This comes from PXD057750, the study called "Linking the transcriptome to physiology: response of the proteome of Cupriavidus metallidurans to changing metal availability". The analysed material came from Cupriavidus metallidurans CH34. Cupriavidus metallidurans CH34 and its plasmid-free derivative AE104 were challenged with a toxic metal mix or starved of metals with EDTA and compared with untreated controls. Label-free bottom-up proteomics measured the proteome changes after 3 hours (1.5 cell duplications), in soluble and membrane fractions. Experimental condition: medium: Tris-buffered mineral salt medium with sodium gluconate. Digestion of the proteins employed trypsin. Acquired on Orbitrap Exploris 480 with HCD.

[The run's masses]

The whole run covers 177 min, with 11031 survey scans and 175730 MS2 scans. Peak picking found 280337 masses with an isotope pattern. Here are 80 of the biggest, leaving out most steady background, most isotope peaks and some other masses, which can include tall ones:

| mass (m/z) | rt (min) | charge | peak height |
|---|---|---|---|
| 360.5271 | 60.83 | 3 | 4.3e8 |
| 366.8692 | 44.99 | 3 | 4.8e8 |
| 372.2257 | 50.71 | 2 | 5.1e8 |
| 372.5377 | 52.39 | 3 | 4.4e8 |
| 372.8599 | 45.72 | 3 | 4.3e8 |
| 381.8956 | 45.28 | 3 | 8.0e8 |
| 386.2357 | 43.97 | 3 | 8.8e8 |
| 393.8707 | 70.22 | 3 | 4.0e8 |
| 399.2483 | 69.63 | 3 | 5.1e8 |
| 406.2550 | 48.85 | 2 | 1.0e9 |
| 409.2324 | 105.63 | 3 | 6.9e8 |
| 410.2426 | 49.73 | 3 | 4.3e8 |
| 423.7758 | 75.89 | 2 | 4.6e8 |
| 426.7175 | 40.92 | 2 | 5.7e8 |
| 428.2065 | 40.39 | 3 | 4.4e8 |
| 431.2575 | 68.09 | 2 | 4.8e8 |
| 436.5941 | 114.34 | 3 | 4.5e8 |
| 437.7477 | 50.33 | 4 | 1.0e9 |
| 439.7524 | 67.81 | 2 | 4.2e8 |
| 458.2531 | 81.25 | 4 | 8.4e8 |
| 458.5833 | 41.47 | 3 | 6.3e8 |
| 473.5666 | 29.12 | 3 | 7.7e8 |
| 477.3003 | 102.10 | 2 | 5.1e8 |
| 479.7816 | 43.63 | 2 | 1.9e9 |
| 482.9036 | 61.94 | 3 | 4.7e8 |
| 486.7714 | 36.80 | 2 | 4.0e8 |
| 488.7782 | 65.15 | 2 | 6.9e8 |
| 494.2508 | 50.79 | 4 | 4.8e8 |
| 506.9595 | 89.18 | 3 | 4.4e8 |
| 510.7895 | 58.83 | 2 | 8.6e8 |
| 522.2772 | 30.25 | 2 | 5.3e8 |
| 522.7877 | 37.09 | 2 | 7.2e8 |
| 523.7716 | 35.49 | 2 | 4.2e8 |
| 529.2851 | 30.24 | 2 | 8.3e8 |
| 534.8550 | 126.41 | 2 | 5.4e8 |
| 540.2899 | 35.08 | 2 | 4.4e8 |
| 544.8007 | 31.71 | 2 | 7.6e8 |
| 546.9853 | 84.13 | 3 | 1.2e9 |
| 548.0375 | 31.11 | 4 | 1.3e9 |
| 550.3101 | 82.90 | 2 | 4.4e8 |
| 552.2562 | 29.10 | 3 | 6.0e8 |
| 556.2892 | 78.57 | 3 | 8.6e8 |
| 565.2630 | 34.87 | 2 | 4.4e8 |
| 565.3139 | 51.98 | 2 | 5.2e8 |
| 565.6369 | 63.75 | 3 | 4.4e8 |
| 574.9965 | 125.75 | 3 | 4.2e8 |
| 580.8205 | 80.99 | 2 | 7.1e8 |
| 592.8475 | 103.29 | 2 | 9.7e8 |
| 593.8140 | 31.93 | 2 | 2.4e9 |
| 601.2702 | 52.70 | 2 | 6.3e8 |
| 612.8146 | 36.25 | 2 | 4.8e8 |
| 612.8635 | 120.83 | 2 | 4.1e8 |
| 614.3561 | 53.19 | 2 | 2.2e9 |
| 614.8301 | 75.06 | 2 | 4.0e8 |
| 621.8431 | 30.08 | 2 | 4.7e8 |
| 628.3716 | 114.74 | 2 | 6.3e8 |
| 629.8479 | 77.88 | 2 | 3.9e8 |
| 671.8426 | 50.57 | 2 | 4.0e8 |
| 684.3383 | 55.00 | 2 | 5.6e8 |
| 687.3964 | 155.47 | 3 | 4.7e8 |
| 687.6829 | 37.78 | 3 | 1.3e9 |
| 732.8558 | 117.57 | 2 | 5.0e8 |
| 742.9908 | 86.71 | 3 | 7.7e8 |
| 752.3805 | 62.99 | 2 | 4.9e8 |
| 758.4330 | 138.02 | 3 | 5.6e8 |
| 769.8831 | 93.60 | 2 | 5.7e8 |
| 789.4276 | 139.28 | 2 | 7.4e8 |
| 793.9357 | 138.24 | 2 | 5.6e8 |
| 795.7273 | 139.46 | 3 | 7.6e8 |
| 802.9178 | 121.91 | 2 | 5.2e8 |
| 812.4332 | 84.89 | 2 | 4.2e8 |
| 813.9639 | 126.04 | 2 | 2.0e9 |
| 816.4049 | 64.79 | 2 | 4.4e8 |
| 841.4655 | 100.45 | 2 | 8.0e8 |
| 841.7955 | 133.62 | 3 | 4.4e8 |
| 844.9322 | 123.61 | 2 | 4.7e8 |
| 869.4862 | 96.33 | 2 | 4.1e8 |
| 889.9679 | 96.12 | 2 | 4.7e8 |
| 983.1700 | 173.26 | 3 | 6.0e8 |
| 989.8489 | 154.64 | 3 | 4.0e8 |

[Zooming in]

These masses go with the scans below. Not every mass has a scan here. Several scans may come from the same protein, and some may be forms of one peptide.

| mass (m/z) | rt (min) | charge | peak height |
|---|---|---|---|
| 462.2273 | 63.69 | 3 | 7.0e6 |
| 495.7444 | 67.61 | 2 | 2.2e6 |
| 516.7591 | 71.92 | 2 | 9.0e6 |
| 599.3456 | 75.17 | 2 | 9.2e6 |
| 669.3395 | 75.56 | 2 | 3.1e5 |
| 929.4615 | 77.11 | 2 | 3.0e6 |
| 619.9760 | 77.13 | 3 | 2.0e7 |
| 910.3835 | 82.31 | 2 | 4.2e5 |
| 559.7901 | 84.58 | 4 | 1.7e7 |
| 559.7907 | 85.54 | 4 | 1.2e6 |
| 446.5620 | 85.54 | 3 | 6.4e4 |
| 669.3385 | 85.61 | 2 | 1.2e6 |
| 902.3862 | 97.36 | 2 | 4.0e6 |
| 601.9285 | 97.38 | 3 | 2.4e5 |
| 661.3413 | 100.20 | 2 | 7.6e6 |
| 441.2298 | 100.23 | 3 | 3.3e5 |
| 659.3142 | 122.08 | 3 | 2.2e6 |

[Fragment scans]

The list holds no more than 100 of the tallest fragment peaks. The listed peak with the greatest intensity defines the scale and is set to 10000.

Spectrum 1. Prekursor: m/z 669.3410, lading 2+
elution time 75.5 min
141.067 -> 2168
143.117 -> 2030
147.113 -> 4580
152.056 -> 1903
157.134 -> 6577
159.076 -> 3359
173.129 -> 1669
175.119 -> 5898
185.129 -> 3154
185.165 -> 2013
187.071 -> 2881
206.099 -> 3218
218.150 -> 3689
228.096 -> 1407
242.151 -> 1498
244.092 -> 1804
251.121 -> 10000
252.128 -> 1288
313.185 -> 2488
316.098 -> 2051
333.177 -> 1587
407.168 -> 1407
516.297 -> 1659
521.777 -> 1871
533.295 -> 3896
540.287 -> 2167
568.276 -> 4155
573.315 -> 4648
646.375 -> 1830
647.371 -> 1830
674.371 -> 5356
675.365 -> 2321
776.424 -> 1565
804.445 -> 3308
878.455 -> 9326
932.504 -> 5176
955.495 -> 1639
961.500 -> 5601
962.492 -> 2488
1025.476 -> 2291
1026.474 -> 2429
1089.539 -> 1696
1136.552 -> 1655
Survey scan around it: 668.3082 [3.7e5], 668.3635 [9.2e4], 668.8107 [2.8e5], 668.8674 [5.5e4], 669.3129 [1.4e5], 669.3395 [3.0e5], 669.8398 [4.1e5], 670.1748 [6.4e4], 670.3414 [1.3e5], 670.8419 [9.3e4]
Best hit: ALQM[+15.9949]GFTGPMLR
Probability correct: 99%
From: NADH-quinone oxidoreductase subunit D (nuoD, Q1LPW0)
Fragment matches: 157.134 is a2, 175.119 is y1, 185.129 is b2, 313.185 is b3, 516.297 is y4, 568.276 is y10-H2O++, 573.315 is y5, 674.371 is y6, 878.455 is y8, 1025.476 is y9, 1026.474 is y9 iso1

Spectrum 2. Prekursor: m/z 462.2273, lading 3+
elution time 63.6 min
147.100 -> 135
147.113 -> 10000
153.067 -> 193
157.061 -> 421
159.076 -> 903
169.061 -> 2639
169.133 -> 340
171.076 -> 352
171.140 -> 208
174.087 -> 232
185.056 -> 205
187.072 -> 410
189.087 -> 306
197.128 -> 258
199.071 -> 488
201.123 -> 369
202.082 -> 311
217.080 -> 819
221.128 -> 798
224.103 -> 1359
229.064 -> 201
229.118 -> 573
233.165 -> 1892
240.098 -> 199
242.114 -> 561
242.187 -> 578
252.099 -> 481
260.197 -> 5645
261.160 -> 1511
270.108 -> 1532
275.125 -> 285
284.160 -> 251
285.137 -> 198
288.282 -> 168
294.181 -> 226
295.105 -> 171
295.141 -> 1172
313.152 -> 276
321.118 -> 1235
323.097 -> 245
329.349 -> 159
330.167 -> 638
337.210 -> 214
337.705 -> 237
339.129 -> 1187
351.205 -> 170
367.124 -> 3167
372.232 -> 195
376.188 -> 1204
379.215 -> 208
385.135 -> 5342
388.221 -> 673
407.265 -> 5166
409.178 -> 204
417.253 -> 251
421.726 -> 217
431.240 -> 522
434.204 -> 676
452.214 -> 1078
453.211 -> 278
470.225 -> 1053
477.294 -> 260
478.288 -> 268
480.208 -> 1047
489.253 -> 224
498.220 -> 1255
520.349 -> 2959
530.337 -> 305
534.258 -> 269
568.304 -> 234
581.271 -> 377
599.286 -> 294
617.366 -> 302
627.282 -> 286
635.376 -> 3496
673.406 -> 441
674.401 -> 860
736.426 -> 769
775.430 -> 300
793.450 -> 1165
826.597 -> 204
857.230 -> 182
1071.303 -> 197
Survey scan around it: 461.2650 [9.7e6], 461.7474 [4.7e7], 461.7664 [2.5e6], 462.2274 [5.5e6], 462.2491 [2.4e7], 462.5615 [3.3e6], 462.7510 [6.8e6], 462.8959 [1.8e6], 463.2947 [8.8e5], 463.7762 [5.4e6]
Best hit: SNMEELIHHFK
Probability correct: 90%
From: NADH-quinone oxidoreductase subunit D (nuoD, Q1LPW0)
Fragment matches: 147.113 is y1, 174.087 is a2, 185.056 is b2-NH3, 202.082 is b2, 294.181 is y2, 431.240 is y3, 568.304 is y4
Likely interfering peptide: EGTDLFLK (2+), giving 187.072 is b2, 260.197 is y2, 407.265 is y3, 520.349 is y4, 635.376 is y5, 736.426 is y6, 793.450 is y7

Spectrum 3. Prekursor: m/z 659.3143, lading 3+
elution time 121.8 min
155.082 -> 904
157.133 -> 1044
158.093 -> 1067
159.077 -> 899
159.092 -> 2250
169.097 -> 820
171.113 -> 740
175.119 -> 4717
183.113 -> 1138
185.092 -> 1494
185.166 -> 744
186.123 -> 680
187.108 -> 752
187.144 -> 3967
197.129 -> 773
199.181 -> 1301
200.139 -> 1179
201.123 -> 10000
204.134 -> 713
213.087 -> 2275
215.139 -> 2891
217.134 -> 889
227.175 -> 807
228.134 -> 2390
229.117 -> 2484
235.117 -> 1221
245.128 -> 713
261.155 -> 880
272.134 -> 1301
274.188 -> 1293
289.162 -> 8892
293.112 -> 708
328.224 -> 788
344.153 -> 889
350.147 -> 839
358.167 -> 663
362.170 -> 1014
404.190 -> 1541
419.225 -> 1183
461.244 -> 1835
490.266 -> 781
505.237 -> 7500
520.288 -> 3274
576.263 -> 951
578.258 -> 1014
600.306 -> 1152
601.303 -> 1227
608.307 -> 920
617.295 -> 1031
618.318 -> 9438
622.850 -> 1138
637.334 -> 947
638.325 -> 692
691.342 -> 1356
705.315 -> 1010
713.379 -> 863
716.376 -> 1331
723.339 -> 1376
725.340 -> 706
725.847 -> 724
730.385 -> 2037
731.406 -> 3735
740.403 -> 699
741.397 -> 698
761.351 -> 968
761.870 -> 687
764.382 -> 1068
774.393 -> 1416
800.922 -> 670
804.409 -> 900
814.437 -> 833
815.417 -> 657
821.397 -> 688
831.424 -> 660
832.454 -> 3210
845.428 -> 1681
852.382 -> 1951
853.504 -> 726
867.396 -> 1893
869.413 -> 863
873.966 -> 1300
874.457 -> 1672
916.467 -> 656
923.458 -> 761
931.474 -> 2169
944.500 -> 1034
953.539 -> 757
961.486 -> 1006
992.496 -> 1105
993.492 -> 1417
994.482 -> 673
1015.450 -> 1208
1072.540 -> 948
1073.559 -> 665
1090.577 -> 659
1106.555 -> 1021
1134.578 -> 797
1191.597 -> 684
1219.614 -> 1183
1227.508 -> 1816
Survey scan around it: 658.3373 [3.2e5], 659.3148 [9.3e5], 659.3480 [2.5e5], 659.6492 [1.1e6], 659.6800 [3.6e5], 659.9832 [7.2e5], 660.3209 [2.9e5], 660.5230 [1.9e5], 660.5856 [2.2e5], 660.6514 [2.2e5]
Best hit: FPTYVDEYETLLTDNR
Probability correct: 99%
From: NADH-quinone oxidoreductase subunit D (nuoD, Q1LPW0)
Fragment matches: 158.093 is y1-NH3, 175.119 is y1, 217.134 is a2, 245.128 is b2, 272.134 is y2-NH3, 289.162 is y2, 328.224 is int TLL, 362.170 is int PTY, 404.190 is y3, 505.237 is y4, 576.263 is int PTYVD, 600.306 is y5-H2O, 601.303 is y5-NH3, 608.307 is b5, 618.318 is y5, 705.315 is b6-H2O, 723.339 is b6, 725.340 is y12-H2O++, 725.847 is y12-NH3++, 731.406 is y6, 814.437 is y7-H2O, 815.417 is y7-NH3, 832.454 is y7, 852.382 is b7, 961.486 is y8, 1015.450 is b8, 1106.555 is y9-H2O, 1227.508 is b10-H2O

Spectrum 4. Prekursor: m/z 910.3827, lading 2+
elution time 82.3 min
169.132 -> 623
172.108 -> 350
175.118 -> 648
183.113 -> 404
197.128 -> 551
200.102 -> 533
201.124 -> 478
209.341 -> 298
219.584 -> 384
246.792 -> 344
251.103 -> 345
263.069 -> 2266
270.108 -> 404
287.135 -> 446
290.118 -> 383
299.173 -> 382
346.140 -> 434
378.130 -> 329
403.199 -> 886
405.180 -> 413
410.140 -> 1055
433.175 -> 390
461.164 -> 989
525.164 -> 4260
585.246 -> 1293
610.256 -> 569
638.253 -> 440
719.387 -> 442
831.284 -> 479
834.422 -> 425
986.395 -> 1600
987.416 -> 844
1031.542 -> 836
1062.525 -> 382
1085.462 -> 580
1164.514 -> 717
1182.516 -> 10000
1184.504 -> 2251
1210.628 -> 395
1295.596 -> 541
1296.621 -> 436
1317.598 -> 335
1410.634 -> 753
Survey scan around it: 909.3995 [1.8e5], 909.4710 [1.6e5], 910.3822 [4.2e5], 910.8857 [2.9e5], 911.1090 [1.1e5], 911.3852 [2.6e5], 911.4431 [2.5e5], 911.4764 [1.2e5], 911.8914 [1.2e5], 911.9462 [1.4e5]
Best hit: M[+15.9949]DFDIPVGTAGDC[+57.0215]YSR
Probability correct: 99%
From: NADH-quinone oxidoreductase subunit D (nuoD, Q1LPW0)
Fragment matches: 169.132 is int PV-CO, 175.118 is y1, 197.128 is int PV, 251.103 is int YS, 263.069 is b2, 287.135 is int GTAG, 346.140 is b3-CH4SO, 378.130 is int DFD, 410.140 is b3, 461.164 is b4-CH4SO, 525.164 is b4, 585.246 is y4, 610.256 is a5, 638.253 is b5, 986.395 is y9, 1085.462 is y10, 1164.514 is y11-H2O, 1182.516 is y11, 1295.596 is y12, 1410.634 is y13

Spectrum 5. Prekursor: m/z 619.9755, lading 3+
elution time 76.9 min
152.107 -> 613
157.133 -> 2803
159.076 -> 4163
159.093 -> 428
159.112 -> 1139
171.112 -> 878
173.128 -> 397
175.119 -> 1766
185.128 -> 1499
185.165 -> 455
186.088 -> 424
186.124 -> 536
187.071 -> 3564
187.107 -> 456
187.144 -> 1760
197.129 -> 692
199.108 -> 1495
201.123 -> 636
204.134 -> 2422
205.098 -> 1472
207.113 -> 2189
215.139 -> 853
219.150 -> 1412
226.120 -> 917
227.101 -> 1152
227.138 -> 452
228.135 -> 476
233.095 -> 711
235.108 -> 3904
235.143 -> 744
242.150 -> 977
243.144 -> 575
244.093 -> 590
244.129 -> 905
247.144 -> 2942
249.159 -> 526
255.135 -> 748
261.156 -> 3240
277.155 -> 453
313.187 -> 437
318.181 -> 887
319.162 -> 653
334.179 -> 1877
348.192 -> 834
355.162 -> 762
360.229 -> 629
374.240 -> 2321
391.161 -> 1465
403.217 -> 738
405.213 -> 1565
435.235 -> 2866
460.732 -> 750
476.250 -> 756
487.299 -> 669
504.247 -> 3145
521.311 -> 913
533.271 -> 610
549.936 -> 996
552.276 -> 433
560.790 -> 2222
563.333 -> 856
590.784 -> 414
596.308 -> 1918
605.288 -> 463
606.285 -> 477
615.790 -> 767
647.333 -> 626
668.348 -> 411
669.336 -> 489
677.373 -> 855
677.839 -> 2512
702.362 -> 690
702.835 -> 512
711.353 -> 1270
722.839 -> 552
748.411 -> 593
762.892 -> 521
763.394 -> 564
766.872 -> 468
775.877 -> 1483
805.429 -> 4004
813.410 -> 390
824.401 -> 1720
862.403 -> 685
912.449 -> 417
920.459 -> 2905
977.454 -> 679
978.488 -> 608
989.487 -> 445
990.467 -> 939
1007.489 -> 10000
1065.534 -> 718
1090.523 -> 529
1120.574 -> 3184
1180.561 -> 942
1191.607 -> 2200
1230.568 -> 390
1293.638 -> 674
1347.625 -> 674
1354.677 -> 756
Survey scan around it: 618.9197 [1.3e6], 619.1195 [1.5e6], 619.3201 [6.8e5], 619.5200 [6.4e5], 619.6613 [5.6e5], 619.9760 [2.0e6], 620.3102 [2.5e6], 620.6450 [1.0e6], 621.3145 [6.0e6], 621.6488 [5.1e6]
Best hit: GEFGIYAISDGANKPYR
Probability correct: 99%
From: NADH-quinone oxidoreductase subunit D (nuoD, Q1LPW0)
Fragment matches: 157.133 is int AI-CO, 159.076 is a2, 171.112 is int GI, 173.128 is int IS-CO, 175.119 is y1, 185.128 is int AI, 186.088 is int AN, 187.071 is b2, 201.123 is int IS, 205.098 is int FG, 207.113 is int YA-CO, 235.108 is int YA, 243.144 is int NK, 244.093 is int DGA, 249.159 is int IY-CO, 277.155 is int IY, 318.181 is int FGI, 334.179 is int GIY, 348.192 is int IYA, 391.161 is b4, 403.217 is y7++, 405.213 is int GIYA, 435.235 is y3, 460.732 is y8++, 476.250 is a5, 504.247 is b5, 552.276 is y10-NH3++, 560.790 is y10++, 563.333 is y4, 596.308 is y11++, 669.336 is y12-NH3++, 677.373 is y5, 677.839 is y12++, 748.411 is y6, 762.892 is y14++, 763.394 is y14++ iso1, 805.429 is y7, 920.459 is y8, 989.487 is y9-H2O, 990.467 is y9-NH3, 1007.489 is y9, 1120.574 is y10, 1191.607 is y11, 1354.677 is y12

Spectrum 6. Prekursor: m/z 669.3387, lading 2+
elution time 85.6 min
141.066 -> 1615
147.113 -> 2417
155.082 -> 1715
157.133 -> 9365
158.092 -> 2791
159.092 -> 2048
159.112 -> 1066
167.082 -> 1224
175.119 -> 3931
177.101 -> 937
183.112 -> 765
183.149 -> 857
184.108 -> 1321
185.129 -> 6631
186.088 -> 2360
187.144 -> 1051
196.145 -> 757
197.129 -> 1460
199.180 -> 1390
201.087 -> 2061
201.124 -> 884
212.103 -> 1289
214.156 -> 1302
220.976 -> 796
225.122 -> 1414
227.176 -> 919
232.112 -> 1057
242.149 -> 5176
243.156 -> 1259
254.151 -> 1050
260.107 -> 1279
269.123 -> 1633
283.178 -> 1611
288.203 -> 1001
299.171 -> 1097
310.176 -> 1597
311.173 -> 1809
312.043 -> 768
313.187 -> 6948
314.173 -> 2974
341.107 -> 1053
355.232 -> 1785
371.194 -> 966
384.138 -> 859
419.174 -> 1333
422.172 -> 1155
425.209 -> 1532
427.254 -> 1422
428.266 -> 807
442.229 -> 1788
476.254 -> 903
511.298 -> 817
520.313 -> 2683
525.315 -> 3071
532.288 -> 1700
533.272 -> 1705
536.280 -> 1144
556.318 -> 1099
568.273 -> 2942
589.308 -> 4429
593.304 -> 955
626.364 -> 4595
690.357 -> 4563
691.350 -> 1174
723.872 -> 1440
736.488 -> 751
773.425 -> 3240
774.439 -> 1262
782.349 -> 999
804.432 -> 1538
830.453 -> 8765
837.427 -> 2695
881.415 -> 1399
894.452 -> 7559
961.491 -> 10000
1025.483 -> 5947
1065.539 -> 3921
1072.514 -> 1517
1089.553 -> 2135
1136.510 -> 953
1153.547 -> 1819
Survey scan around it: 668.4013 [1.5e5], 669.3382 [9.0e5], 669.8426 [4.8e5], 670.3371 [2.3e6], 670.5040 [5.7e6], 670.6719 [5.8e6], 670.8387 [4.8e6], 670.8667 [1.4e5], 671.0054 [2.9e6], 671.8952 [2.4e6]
The same precursor as scan 1, but 10 min later. A modification may sit on another residue here, which would move the fragments between the two sites. Shared peaks include that scan's b2, b3, y1 and y9.
Best hit: ALQMGFTGPM[+15.9949]LR
Probability correct: 99%
From: NADH-quinone oxidoreductase subunit D (nuoD, Q1LPW0)
Fragment matches: 157.133 is a2, 158.092 is y1-NH3, 175.119 is y1, 185.129 is b2, 288.203 is y2, 313.187 is b3, 525.315 is y5-CH4SO, 532.288 is y4, 568.273 is y10-H2O++, 589.308 is y5, 626.364 is y6-CH4SO, 690.357 is y6, 773.425 is y7-CH4SO, 830.453 is y8-CH4SO, 837.427 is y7, 894.452 is y8, 961.491 is y9-CH4SO, 1025.483 is y9, 1089.553 is y10-CH4SO, 1136.510 is y10-NH3, 1153.547 is y10

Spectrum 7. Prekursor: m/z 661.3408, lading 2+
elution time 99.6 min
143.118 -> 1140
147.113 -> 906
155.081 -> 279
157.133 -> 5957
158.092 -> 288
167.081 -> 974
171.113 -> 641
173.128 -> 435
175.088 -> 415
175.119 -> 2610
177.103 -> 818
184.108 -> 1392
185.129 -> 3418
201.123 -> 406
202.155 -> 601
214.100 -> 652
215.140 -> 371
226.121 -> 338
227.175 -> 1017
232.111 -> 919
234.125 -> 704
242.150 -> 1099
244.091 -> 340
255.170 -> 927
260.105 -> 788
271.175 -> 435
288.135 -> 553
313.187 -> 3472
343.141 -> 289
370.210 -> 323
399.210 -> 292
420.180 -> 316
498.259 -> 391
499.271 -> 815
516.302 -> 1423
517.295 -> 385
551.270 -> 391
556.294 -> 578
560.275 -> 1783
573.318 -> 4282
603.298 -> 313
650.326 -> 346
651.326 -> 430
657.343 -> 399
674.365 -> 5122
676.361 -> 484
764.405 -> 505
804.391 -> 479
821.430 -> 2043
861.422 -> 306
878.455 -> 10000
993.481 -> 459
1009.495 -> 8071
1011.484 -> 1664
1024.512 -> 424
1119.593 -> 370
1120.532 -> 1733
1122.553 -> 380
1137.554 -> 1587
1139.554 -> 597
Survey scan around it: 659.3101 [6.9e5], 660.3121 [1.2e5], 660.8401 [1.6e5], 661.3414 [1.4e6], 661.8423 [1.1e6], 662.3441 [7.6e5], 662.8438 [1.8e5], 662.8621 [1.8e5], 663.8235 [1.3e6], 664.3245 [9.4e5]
Relative to scan 6, this peptide measures about 16.00 Da lighter. Shared peaks include that scan's b2, b3 and y1. Shifted by that mass: scan 6's y5 to 573.318, y6 to 674.365, y7 to 821.430, y8 to 878.455, y9 to 1009.495.
Best hit: ALQMGFTGPMLR
Probability correct: 99%
From: NADH-quinone oxidoreductase subunit D (nuoD, Q1LPW0)
Fragment matches: 155.081 is int GP, 157.133 is a2, 158.092 is y1-NH3, 175.119 is y1, 185.129 is b2, 232.111 is int QM-CO, 242.150 is int LQ, 260.105 is int QM, 271.175 is y2-NH3, 313.187 is b3, 499.271 is y4-NH3, 556.294 is y5-NH3, 560.275 is y10-H2O++, 573.318 is y5, 657.343 is y6-NH3, 674.365 is y6, 821.430 is y7, 861.422 is y8-NH3, 878.455 is y8, 1009.495 is y9, 1120.532 is y10-NH3, 1137.554 is y10

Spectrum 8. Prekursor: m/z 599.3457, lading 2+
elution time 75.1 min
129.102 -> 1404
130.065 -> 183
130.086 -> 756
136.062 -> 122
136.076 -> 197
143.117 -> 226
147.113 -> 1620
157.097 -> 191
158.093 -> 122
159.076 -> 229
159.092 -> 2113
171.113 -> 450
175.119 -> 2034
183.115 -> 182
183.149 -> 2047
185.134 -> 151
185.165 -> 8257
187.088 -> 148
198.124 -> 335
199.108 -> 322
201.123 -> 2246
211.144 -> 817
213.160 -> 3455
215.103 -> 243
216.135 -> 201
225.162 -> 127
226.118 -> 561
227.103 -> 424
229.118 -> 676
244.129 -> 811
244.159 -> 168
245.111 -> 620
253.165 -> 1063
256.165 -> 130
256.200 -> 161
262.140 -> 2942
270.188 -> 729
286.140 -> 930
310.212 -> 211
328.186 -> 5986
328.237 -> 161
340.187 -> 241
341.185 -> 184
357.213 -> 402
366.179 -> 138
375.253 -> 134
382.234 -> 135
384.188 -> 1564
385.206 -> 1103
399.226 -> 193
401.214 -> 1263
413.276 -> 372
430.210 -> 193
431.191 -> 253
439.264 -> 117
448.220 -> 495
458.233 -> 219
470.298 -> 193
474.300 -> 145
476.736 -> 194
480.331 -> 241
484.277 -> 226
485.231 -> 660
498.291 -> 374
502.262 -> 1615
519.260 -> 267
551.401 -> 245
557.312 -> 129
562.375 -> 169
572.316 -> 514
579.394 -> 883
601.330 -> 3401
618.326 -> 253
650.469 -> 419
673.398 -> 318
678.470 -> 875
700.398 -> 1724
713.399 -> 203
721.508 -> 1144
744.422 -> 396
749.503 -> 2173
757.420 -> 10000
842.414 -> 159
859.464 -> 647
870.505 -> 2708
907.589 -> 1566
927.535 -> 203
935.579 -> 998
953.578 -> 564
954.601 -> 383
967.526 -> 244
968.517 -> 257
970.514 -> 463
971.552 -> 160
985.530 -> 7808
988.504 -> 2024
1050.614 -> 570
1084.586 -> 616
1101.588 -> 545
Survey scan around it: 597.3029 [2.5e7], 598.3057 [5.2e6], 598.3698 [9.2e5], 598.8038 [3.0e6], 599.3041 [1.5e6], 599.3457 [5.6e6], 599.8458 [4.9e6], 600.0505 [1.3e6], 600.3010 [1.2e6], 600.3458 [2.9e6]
Best hit: LVDIGVVTPER
Probability correct: 99%
From: NADH-quinone oxidoreductase subunit D (nuoD, Q1LPW0)
Fragment matches: 129.102 is int GV-CO, 143.117 is int IG-CO, 157.097 is int GV, 158.093 is y1-NH3, 171.113 is int IG, 175.119 is y1, 183.115 is int VT-H2O, 185.165 is a2, 199.108 is int TP, 201.123 is int VT, 213.160 is b2, 215.103 is int VD, 227.103 is int PE, 229.118 is int DI, 256.165 is int GVV, 286.140 is int DIG, 328.186 is b3, 357.213 is int GVVT, 384.188 is y3-NH3, 385.206 is int VDIG, 401.214 is y3, 470.298 is a5, 485.231 is y4-NH3, 498.291 is b5, 502.262 is y4, 601.330 is y5, 700.398 is y6, 757.420 is y7, 870.505 is y8, 967.526 is y9-H2O, 985.530 is y9

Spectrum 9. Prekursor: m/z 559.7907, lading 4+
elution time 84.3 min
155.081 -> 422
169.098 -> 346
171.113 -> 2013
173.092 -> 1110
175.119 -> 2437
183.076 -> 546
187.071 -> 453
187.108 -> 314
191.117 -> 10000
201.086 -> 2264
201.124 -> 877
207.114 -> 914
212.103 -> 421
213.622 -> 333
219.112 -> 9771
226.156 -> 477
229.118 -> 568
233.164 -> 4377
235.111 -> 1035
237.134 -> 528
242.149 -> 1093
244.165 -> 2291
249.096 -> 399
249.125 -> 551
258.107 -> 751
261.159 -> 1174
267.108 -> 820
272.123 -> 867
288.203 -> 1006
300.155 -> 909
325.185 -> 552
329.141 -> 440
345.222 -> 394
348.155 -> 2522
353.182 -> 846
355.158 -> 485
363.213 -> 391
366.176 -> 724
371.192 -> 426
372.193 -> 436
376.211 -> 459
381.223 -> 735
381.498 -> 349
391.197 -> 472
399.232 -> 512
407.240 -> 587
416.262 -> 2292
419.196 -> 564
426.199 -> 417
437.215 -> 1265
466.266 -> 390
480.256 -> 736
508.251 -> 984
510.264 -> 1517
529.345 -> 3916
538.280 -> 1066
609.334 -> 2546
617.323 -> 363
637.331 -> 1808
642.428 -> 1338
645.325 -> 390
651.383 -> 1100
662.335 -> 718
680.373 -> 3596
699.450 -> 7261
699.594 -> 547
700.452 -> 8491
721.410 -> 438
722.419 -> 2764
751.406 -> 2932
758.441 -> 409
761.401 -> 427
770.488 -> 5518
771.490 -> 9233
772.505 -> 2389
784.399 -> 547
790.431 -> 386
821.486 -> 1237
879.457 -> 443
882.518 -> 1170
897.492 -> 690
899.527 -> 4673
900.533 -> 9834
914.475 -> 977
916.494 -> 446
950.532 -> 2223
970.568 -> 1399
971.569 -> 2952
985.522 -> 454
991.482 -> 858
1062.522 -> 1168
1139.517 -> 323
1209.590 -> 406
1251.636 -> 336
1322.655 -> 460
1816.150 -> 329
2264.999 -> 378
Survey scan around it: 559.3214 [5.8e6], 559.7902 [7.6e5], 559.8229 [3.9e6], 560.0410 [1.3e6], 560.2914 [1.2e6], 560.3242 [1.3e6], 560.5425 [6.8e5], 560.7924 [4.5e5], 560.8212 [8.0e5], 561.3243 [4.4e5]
Best hit: LFTEGIHVPAGEAYAAVEHPK
Probability correct: 99%
From: NADH-quinone oxidoreductase subunit D (nuoD, Q1LPW0)
Fragment matches: 191.117 is y3++, 226.156 is y2-H2O, 233.164 is a2, 242.149 is int AAV, 244.165 is y2, 258.107 is int AGE, 261.159 is b2, 300.155 is int EGI, 325.185 is int VPAG, 355.158 is int PAGE, 363.213 is y3-H2O, 366.176 is int VEH, 371.192 is int AAVE, 372.193 is y10+++, 376.211 is y7++, 381.223 is y3, 391.197 is y11+++, 407.240 is int GIHV, 426.199 is int PAGEA, 437.215 is int EGIH, 480.256 is y14+++, 510.264 is y4, 609.334 is y5, 617.323 is b12-H2O++, 680.373 is y6, 751.406 is y7, 879.457 is b8-H2O, 897.492 is b8, 914.475 is y8, 985.522 is y9, 1251.636 is b12, 1322.655 is b13
Likely interfering peptide: FAEAGLIQIR (2+), giving 175.119 is y1, 219.112 is b2, 288.203 is y2, 348.155 is b3, 416.262 is y3, 419.196 is b4, 529.345 is y4, 642.428 is y5, 699.450 is y6, 770.488 is y7, 899.527 is y8, 970.568 is y9

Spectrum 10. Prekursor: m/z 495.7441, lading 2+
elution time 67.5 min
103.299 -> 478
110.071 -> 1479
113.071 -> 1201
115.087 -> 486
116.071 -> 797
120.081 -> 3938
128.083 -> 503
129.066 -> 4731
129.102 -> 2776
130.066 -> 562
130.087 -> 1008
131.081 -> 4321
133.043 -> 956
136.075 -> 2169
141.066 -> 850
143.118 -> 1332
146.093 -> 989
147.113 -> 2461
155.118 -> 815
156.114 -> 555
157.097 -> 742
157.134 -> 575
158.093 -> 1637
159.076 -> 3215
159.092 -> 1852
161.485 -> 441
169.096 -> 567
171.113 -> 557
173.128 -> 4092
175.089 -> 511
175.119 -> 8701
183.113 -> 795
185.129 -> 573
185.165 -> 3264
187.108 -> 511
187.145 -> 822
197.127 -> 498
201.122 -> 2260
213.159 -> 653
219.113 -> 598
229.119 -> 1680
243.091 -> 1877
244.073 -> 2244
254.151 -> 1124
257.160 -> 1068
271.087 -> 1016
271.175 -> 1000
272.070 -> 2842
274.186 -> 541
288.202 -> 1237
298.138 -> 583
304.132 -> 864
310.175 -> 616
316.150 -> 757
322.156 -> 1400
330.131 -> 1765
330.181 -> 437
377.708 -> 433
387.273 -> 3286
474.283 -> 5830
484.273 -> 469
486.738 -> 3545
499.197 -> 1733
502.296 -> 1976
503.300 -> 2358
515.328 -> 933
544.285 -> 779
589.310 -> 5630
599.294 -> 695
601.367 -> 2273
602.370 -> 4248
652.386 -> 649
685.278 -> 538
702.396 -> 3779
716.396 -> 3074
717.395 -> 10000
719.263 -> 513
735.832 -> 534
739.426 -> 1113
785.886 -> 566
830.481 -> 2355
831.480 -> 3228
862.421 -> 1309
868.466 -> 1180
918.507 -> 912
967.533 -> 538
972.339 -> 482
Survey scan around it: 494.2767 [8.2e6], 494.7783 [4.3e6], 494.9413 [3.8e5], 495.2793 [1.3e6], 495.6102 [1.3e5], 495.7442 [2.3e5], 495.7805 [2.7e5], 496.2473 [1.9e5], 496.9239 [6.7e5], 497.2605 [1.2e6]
Best hit: QC[+57.0215]IDWLR
Probability correct: 99%
From: NADH-quinone oxidoreductase subunit D (nuoD, Q1LPW0)
Fragment matches: 133.043 is Imm-C(cam), 158.093 is y1-NH3, 159.092 is Imm-W, 175.119 is y1, 271.087 is b2-H2O, 271.175 is y2-NH3, 272.070 is b2-NH3, 288.202 is y2, 474.283 is y3, 486.738 is p-H2O++, 499.197 is b4-H2O, 589.310 is y4, 685.278 is b5-H2O, 702.396 is y5, 862.421 is y6
Likely interfering peptide: IVGVM[+15.9949]VESHLVAGR (3+), giving 213.159 is b2, 515.328 is y5, 652.386 is y6, 739.426 is y7, 868.466 is y8, 967.533 is y9

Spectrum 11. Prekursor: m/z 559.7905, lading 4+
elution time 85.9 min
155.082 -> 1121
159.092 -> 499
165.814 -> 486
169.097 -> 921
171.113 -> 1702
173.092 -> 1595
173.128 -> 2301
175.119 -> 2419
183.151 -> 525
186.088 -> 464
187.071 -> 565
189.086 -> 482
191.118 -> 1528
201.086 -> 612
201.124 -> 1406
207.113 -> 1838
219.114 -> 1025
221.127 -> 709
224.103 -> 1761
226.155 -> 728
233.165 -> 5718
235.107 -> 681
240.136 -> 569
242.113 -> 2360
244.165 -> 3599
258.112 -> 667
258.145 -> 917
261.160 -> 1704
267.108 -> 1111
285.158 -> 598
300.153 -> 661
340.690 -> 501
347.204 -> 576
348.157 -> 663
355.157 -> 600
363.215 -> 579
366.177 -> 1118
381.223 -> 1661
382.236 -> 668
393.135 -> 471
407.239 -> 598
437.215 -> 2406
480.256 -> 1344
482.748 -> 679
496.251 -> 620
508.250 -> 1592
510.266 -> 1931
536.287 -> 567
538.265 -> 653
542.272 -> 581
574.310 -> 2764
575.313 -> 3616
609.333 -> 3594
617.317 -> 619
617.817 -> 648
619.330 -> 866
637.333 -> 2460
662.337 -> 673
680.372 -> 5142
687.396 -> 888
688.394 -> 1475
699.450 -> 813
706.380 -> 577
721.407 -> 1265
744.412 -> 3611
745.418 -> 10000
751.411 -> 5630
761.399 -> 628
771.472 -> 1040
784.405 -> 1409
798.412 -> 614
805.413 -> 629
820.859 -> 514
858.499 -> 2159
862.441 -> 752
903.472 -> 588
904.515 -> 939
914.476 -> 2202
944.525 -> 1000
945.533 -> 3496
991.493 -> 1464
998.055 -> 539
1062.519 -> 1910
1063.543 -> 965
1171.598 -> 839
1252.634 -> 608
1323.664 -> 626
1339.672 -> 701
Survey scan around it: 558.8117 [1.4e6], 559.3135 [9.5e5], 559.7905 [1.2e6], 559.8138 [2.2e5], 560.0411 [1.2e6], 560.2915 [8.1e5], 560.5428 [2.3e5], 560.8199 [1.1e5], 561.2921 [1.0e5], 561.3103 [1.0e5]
The same precursor as scan 9, but 2 min later. The peaks in common include scan 9's y3, y3++, y4, y5, y6, y7, y8 and y14+++.
Best hit: LFTEGIHVPAGEAYAAVEHPK
Probability correct: 99%
From: NADH-quinone oxidoreductase subunit D (nuoD, Q1LPW0)
Fragment matches: 191.118 is y3++, 226.155 is y2-H2O, 233.165 is a2, 244.165 is y2, 261.160 is b2, 300.153 is int EGI, 340.690 is y6++, 363.215 is y3-H2O, 366.177 is int VEH, 381.223 is y3, 407.239 is int GIHV, 437.215 is int EGIH, 480.256 is y14+++, 510.266 is y4, 609.333 is y5, 617.317 is b12-H2O++, 617.817 is b12-H2O++ iso1, 680.372 is y6, 751.411 is y7, 798.412 is b7, 805.413 is b16-H2O++, 914.476 is y8, 1339.672 is y13

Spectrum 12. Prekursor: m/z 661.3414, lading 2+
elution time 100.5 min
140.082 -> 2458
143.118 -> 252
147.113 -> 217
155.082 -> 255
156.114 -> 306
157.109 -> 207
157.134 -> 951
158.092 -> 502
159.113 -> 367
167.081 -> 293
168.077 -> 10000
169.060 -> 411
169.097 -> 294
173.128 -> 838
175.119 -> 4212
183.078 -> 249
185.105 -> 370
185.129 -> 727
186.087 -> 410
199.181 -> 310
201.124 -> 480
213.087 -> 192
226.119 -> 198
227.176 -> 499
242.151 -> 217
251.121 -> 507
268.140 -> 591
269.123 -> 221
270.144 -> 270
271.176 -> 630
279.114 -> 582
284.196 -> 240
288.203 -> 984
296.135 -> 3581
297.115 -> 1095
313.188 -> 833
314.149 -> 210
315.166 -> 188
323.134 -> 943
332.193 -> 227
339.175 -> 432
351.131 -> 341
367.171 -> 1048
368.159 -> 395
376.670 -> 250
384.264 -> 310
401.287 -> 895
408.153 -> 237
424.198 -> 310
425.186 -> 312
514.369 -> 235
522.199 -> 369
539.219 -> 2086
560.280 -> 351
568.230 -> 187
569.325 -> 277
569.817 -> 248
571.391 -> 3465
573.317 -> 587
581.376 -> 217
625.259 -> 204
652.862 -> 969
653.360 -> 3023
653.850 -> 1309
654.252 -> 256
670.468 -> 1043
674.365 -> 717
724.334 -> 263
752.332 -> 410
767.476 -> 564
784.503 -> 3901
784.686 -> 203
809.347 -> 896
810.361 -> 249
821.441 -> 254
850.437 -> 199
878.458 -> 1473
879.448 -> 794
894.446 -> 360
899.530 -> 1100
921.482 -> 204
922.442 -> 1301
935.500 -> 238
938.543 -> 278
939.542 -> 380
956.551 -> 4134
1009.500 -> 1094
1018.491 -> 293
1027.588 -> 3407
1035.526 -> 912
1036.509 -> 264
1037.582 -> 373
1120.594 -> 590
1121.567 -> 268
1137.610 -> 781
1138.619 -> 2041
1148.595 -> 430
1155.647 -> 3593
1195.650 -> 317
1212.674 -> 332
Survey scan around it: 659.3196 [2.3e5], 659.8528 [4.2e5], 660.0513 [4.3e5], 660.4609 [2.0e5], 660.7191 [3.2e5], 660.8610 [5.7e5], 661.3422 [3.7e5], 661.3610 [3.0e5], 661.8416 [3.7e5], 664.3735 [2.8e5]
Same precursor as scan 7. The peaks in common include scan 7's b2, b3, y1, y5, y6, y7, y8 and y9.
Best hit: ALQMGFTGPMLR
Probability correct: 99%
From: NADH-quinone oxidoreductase subunit D (nuoD, Q1LPW0)
Fragment matches: 157.109 is y1-H2O, 157.134 is a2, 158.092 is y1-NH3, 175.119 is y1, 185.129 is b2, 271.176 is y2-NH3, 288.203 is y2, 313.188 is b3, 560.280 is y10-H2O++, 573.317 is y5, 674.365 is y6, 821.441 is y7, 878.458 is y8, 1009.500 is y9

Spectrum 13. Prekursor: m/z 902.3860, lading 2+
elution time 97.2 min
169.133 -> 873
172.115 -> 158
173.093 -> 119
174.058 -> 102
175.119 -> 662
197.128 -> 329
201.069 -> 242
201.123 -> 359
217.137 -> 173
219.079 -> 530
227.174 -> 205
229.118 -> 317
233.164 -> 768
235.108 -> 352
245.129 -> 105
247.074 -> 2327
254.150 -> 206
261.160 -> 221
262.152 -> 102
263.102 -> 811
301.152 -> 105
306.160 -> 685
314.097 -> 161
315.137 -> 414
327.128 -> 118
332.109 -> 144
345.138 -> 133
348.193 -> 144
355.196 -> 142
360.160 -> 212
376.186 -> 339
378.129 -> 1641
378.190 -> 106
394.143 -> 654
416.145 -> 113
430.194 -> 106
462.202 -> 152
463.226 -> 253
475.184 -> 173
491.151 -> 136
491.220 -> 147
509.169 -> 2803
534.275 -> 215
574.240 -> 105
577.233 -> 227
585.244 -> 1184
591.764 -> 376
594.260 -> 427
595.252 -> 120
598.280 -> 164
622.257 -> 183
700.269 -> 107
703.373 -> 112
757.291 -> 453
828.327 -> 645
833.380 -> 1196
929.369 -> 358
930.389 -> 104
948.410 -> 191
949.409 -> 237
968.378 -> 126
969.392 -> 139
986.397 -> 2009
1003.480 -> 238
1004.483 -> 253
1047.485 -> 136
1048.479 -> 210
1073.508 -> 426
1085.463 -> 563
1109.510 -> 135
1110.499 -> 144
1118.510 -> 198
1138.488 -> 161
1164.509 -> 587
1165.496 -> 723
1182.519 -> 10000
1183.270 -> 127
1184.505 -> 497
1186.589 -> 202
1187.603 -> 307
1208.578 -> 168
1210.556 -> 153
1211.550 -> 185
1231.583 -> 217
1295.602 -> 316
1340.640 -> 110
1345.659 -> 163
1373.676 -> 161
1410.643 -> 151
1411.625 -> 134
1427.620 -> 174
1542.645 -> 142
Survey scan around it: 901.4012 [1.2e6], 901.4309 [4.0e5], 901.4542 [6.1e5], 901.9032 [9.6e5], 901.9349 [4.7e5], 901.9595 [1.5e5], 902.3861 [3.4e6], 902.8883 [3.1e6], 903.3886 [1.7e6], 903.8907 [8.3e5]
Relative to scan 4, the neutral mass is about 15.99 Da lighter. The peaks in common include that scan's y1, y4, y9, y10, y11, y12 and y13. Shifted by that mass: scan 4's b2 to 247.074, b3 to 394.143, b4 to 509.169, b5 to 622.257.
Best hit: MDFDIPVGTAGDC[+57.0215]YSR
Probability correct: 99%
From: NADH-quinone oxidoreductase subunit D (nuoD, Q1LPW0)
Fragment matches: 169.133 is int PV-CO, 173.093 is int TA, 175.119 is y1, 197.128 is int PV, 201.123 is int DI-CO, 219.079 is a2, 229.118 is int DI, 235.108 is int DF-CO, 247.074 is b2, 254.150 is int PVG, 262.152 is y2, 263.102 is int DF, 345.138 is int TAGD, 355.196 is int PVGT, 376.186 is int FDI, 378.129 is int DFD, 394.143 is b3, 509.169 is b4, 585.244 is y4, 591.764 is y11++, 594.260 is a5, 622.257 is b5, 700.269 is y5, 757.291 is y6, 828.327 is y7, 929.369 is y8, 968.378 is y9-H2O, 986.397 is y9, 1047.485 is b10, 1085.463 is y10, 1164.509 is y11-H2O, 1165.496 is y11-NH3, 1182.519 is y11, 1295.602 is y12, 1410.643 is y13

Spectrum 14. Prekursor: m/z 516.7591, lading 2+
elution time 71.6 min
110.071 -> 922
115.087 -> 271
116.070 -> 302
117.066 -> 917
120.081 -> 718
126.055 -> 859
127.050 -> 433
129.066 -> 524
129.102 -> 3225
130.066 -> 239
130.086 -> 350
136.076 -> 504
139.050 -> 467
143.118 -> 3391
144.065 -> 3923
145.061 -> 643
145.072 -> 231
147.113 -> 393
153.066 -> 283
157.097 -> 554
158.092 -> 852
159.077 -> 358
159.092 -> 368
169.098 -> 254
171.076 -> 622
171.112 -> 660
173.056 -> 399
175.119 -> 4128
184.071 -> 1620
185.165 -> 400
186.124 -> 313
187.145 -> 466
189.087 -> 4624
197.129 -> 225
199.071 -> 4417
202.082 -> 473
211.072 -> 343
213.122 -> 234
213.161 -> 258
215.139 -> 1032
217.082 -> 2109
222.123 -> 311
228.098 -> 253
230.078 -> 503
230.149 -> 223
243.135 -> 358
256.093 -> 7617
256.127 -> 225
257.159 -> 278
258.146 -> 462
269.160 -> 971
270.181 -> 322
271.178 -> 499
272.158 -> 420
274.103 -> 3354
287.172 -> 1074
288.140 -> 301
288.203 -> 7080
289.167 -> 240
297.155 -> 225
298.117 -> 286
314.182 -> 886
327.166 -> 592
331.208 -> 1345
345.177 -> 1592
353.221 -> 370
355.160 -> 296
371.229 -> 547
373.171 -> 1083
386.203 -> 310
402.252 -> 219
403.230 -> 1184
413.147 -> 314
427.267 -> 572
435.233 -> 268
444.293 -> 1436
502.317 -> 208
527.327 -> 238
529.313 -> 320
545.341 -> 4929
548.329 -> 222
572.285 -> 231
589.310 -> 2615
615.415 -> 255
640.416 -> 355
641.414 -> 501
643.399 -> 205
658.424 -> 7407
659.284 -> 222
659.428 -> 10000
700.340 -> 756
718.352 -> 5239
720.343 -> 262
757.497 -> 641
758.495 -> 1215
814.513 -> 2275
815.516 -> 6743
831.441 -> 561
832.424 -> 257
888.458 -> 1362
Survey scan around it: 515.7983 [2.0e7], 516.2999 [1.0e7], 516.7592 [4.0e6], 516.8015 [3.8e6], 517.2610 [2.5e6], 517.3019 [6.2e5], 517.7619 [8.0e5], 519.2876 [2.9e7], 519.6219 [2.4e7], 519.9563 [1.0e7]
Best hit: GSGIEWDLR
Probability correct: 99%
From: NADH-quinone oxidoreductase subunit D (nuoD, Q1LPW0)
Fragment matches: 117.066 is a2, 127.050 is b2-H2O, 145.061 is b2, 158.092 is y1-NH3, 159.092 is Imm-W, 175.119 is y1, 184.071 is b3-H2O, 202.082 is b3, 258.146 is int SGI, 271.178 is y2-NH3, 288.203 is y2, 297.155 is b4-H2O, 386.203 is y3-NH3, 403.230 is y3, 572.285 is y4-NH3, 589.310 is y4, 700.340 is y5-H2O, 718.352 is y5, 831.441 is y6, 888.458 is y7
Likely interfering peptide: DTGVITLGVR (2+), giving 217.082 is b2, 274.103 is b3, 331.208 is y3, 373.171 is b4, 444.293 is y4, 545.341 is y5, 658.424 is y6, 757.497 is y7, 814.513 is y8

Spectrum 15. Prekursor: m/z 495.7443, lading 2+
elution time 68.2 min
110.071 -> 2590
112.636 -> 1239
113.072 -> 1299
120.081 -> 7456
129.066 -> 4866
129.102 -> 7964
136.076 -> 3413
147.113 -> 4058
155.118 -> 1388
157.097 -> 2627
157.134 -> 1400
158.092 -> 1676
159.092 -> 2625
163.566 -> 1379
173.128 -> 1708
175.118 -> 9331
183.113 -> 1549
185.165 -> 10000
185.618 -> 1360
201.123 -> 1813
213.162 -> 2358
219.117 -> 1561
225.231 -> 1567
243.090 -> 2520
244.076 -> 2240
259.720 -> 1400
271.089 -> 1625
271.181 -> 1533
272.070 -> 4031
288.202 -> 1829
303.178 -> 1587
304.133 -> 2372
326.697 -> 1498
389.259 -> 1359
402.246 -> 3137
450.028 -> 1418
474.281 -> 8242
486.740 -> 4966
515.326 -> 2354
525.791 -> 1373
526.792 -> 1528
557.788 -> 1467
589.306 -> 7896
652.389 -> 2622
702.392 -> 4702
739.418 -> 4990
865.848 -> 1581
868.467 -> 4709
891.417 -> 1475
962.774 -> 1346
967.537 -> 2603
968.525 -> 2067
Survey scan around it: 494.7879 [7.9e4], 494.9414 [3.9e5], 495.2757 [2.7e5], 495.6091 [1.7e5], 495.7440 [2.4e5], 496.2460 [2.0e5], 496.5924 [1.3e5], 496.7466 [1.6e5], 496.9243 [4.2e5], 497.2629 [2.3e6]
The same precursor as scan 10. The peaks in common include scan 10's y1, y2, y3, y4 and y5.
Best hit: QC[+57.0215]IDWLR
Probability correct: 99%
From: NADH-quinone oxidoreductase subunit D (nuoD, Q1LPW0)
Fragment matches: 158.092 is y1-NH3, 159.092 is Imm-W, 175.118 is y1, 271.089 is b2-H2O, 272.070 is b2-NH3, 288.202 is y2, 474.281 is y3, 486.740 is p-H2O++, 589.306 is y4, 702.392 is y5
Likely interfering peptide: IVGVM[+15.9949]VESHLVAGR (3+), giving 303.178 is y3, 402.246 is y4, 515.326 is y5, 652.389 is y6, 739.418 is y7

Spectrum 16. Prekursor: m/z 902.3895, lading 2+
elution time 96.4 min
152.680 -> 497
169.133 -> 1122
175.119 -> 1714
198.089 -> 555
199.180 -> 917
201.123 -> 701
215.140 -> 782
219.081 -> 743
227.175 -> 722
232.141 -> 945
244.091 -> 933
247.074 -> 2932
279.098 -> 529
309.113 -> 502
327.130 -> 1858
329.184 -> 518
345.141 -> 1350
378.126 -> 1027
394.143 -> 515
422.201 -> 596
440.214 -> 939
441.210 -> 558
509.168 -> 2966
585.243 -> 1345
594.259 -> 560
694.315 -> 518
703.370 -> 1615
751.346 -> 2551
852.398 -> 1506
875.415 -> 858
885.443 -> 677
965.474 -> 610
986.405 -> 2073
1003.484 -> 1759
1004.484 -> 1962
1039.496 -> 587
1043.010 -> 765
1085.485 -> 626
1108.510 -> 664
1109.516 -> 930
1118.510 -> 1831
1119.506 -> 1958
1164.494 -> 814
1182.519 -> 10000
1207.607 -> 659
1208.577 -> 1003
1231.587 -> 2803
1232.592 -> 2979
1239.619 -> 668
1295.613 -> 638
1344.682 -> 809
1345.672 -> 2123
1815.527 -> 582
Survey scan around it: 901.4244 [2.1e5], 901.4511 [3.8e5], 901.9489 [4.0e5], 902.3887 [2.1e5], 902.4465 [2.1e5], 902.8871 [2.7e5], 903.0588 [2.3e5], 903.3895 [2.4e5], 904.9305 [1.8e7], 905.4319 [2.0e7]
Same precursor as scan 13. The peaks in common include that scan's b3, b4, y1, y4, y9, y10, y11 and y12.
Best hit: MDFDIPVGTAGDC[+57.0215]YSR
Probability correct: 99%
From: NADH-quinone oxidoreductase subunit D (nuoD, Q1LPW0)
Fragment matches: 175.119 is y1, 219.081 is a2, 247.074 is b2, 329.184 is int VGTA, 394.143 is b3, 509.168 is b4, 585.243 is y4, 986.405 is y9, 1085.485 is y10, 1164.494 is y11-H2O, 1182.519 is y11, 1295.613 is y12
Likely interfering peptide: ENTIIIDGAGDASAIEGR (2+), giving 232.141 is y2, 244.091 is b2, 345.141 is b3, 703.370 is y7, 1003.484 is y11, 1118.510 is y12, 1231.587 is y13, 1344.682 is y14

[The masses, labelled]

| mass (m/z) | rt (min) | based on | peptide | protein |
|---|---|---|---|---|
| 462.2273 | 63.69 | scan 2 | SNMEELIHHFK | nuoD |
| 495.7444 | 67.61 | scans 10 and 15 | QC[+57.0215]IDWLR | nuoD |
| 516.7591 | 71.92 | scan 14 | GSGIEWDLR | nuoD |
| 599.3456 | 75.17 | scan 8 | LVDIGVVTPER | nuoD |
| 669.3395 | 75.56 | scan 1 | ALQM[+15.9949]GFTGPMLR | nuoD |
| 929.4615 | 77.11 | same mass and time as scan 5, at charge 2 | GEFGIYAISDGANKPYR | nuoD |
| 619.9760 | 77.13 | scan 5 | GEFGIYAISDGANKPYR | nuoD |
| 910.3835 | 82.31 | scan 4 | M[+15.9949]DFDIPVGTAGDC[+57.0215]YSR | nuoD |
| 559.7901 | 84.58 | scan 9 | LFTEGIHVPAGEAYAAVEHPK | nuoD |
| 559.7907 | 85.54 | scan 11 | LFTEGIHVPAGEAYAAVEHPK | nuoD |
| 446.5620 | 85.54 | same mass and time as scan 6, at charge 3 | ALQMGFTGPM[+15.9949]LR | nuoD |
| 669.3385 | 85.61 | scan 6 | ALQMGFTGPM[+15.9949]LR | nuoD |
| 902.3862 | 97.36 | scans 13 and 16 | MDFDIPVGTAGDC[+57.0215]YSR | nuoD |
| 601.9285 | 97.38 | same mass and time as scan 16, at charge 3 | MDFDIPVGTAGDC[+57.0215]YSR | nuoD |
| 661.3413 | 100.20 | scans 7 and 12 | ALQMGFTGPMLR | nuoD |
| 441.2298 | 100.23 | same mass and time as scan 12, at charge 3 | ALQMGFTGPMLR | nuoD |
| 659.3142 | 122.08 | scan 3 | FPTYVDEYETLLTDNR | nuoD |

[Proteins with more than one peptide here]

- Scans 1, 2, 3, 4, 5, 6, 7, 8, 9, 10, 11, 12, 13, 14, 15 and 16: 9 peptides of NADH-quinone oxidoreductase subunit D (nuoD, Q1LPW0). These scans cover residues 203-218, 224-255, 266-281, 298-304 and 327-375 of its 417 residues.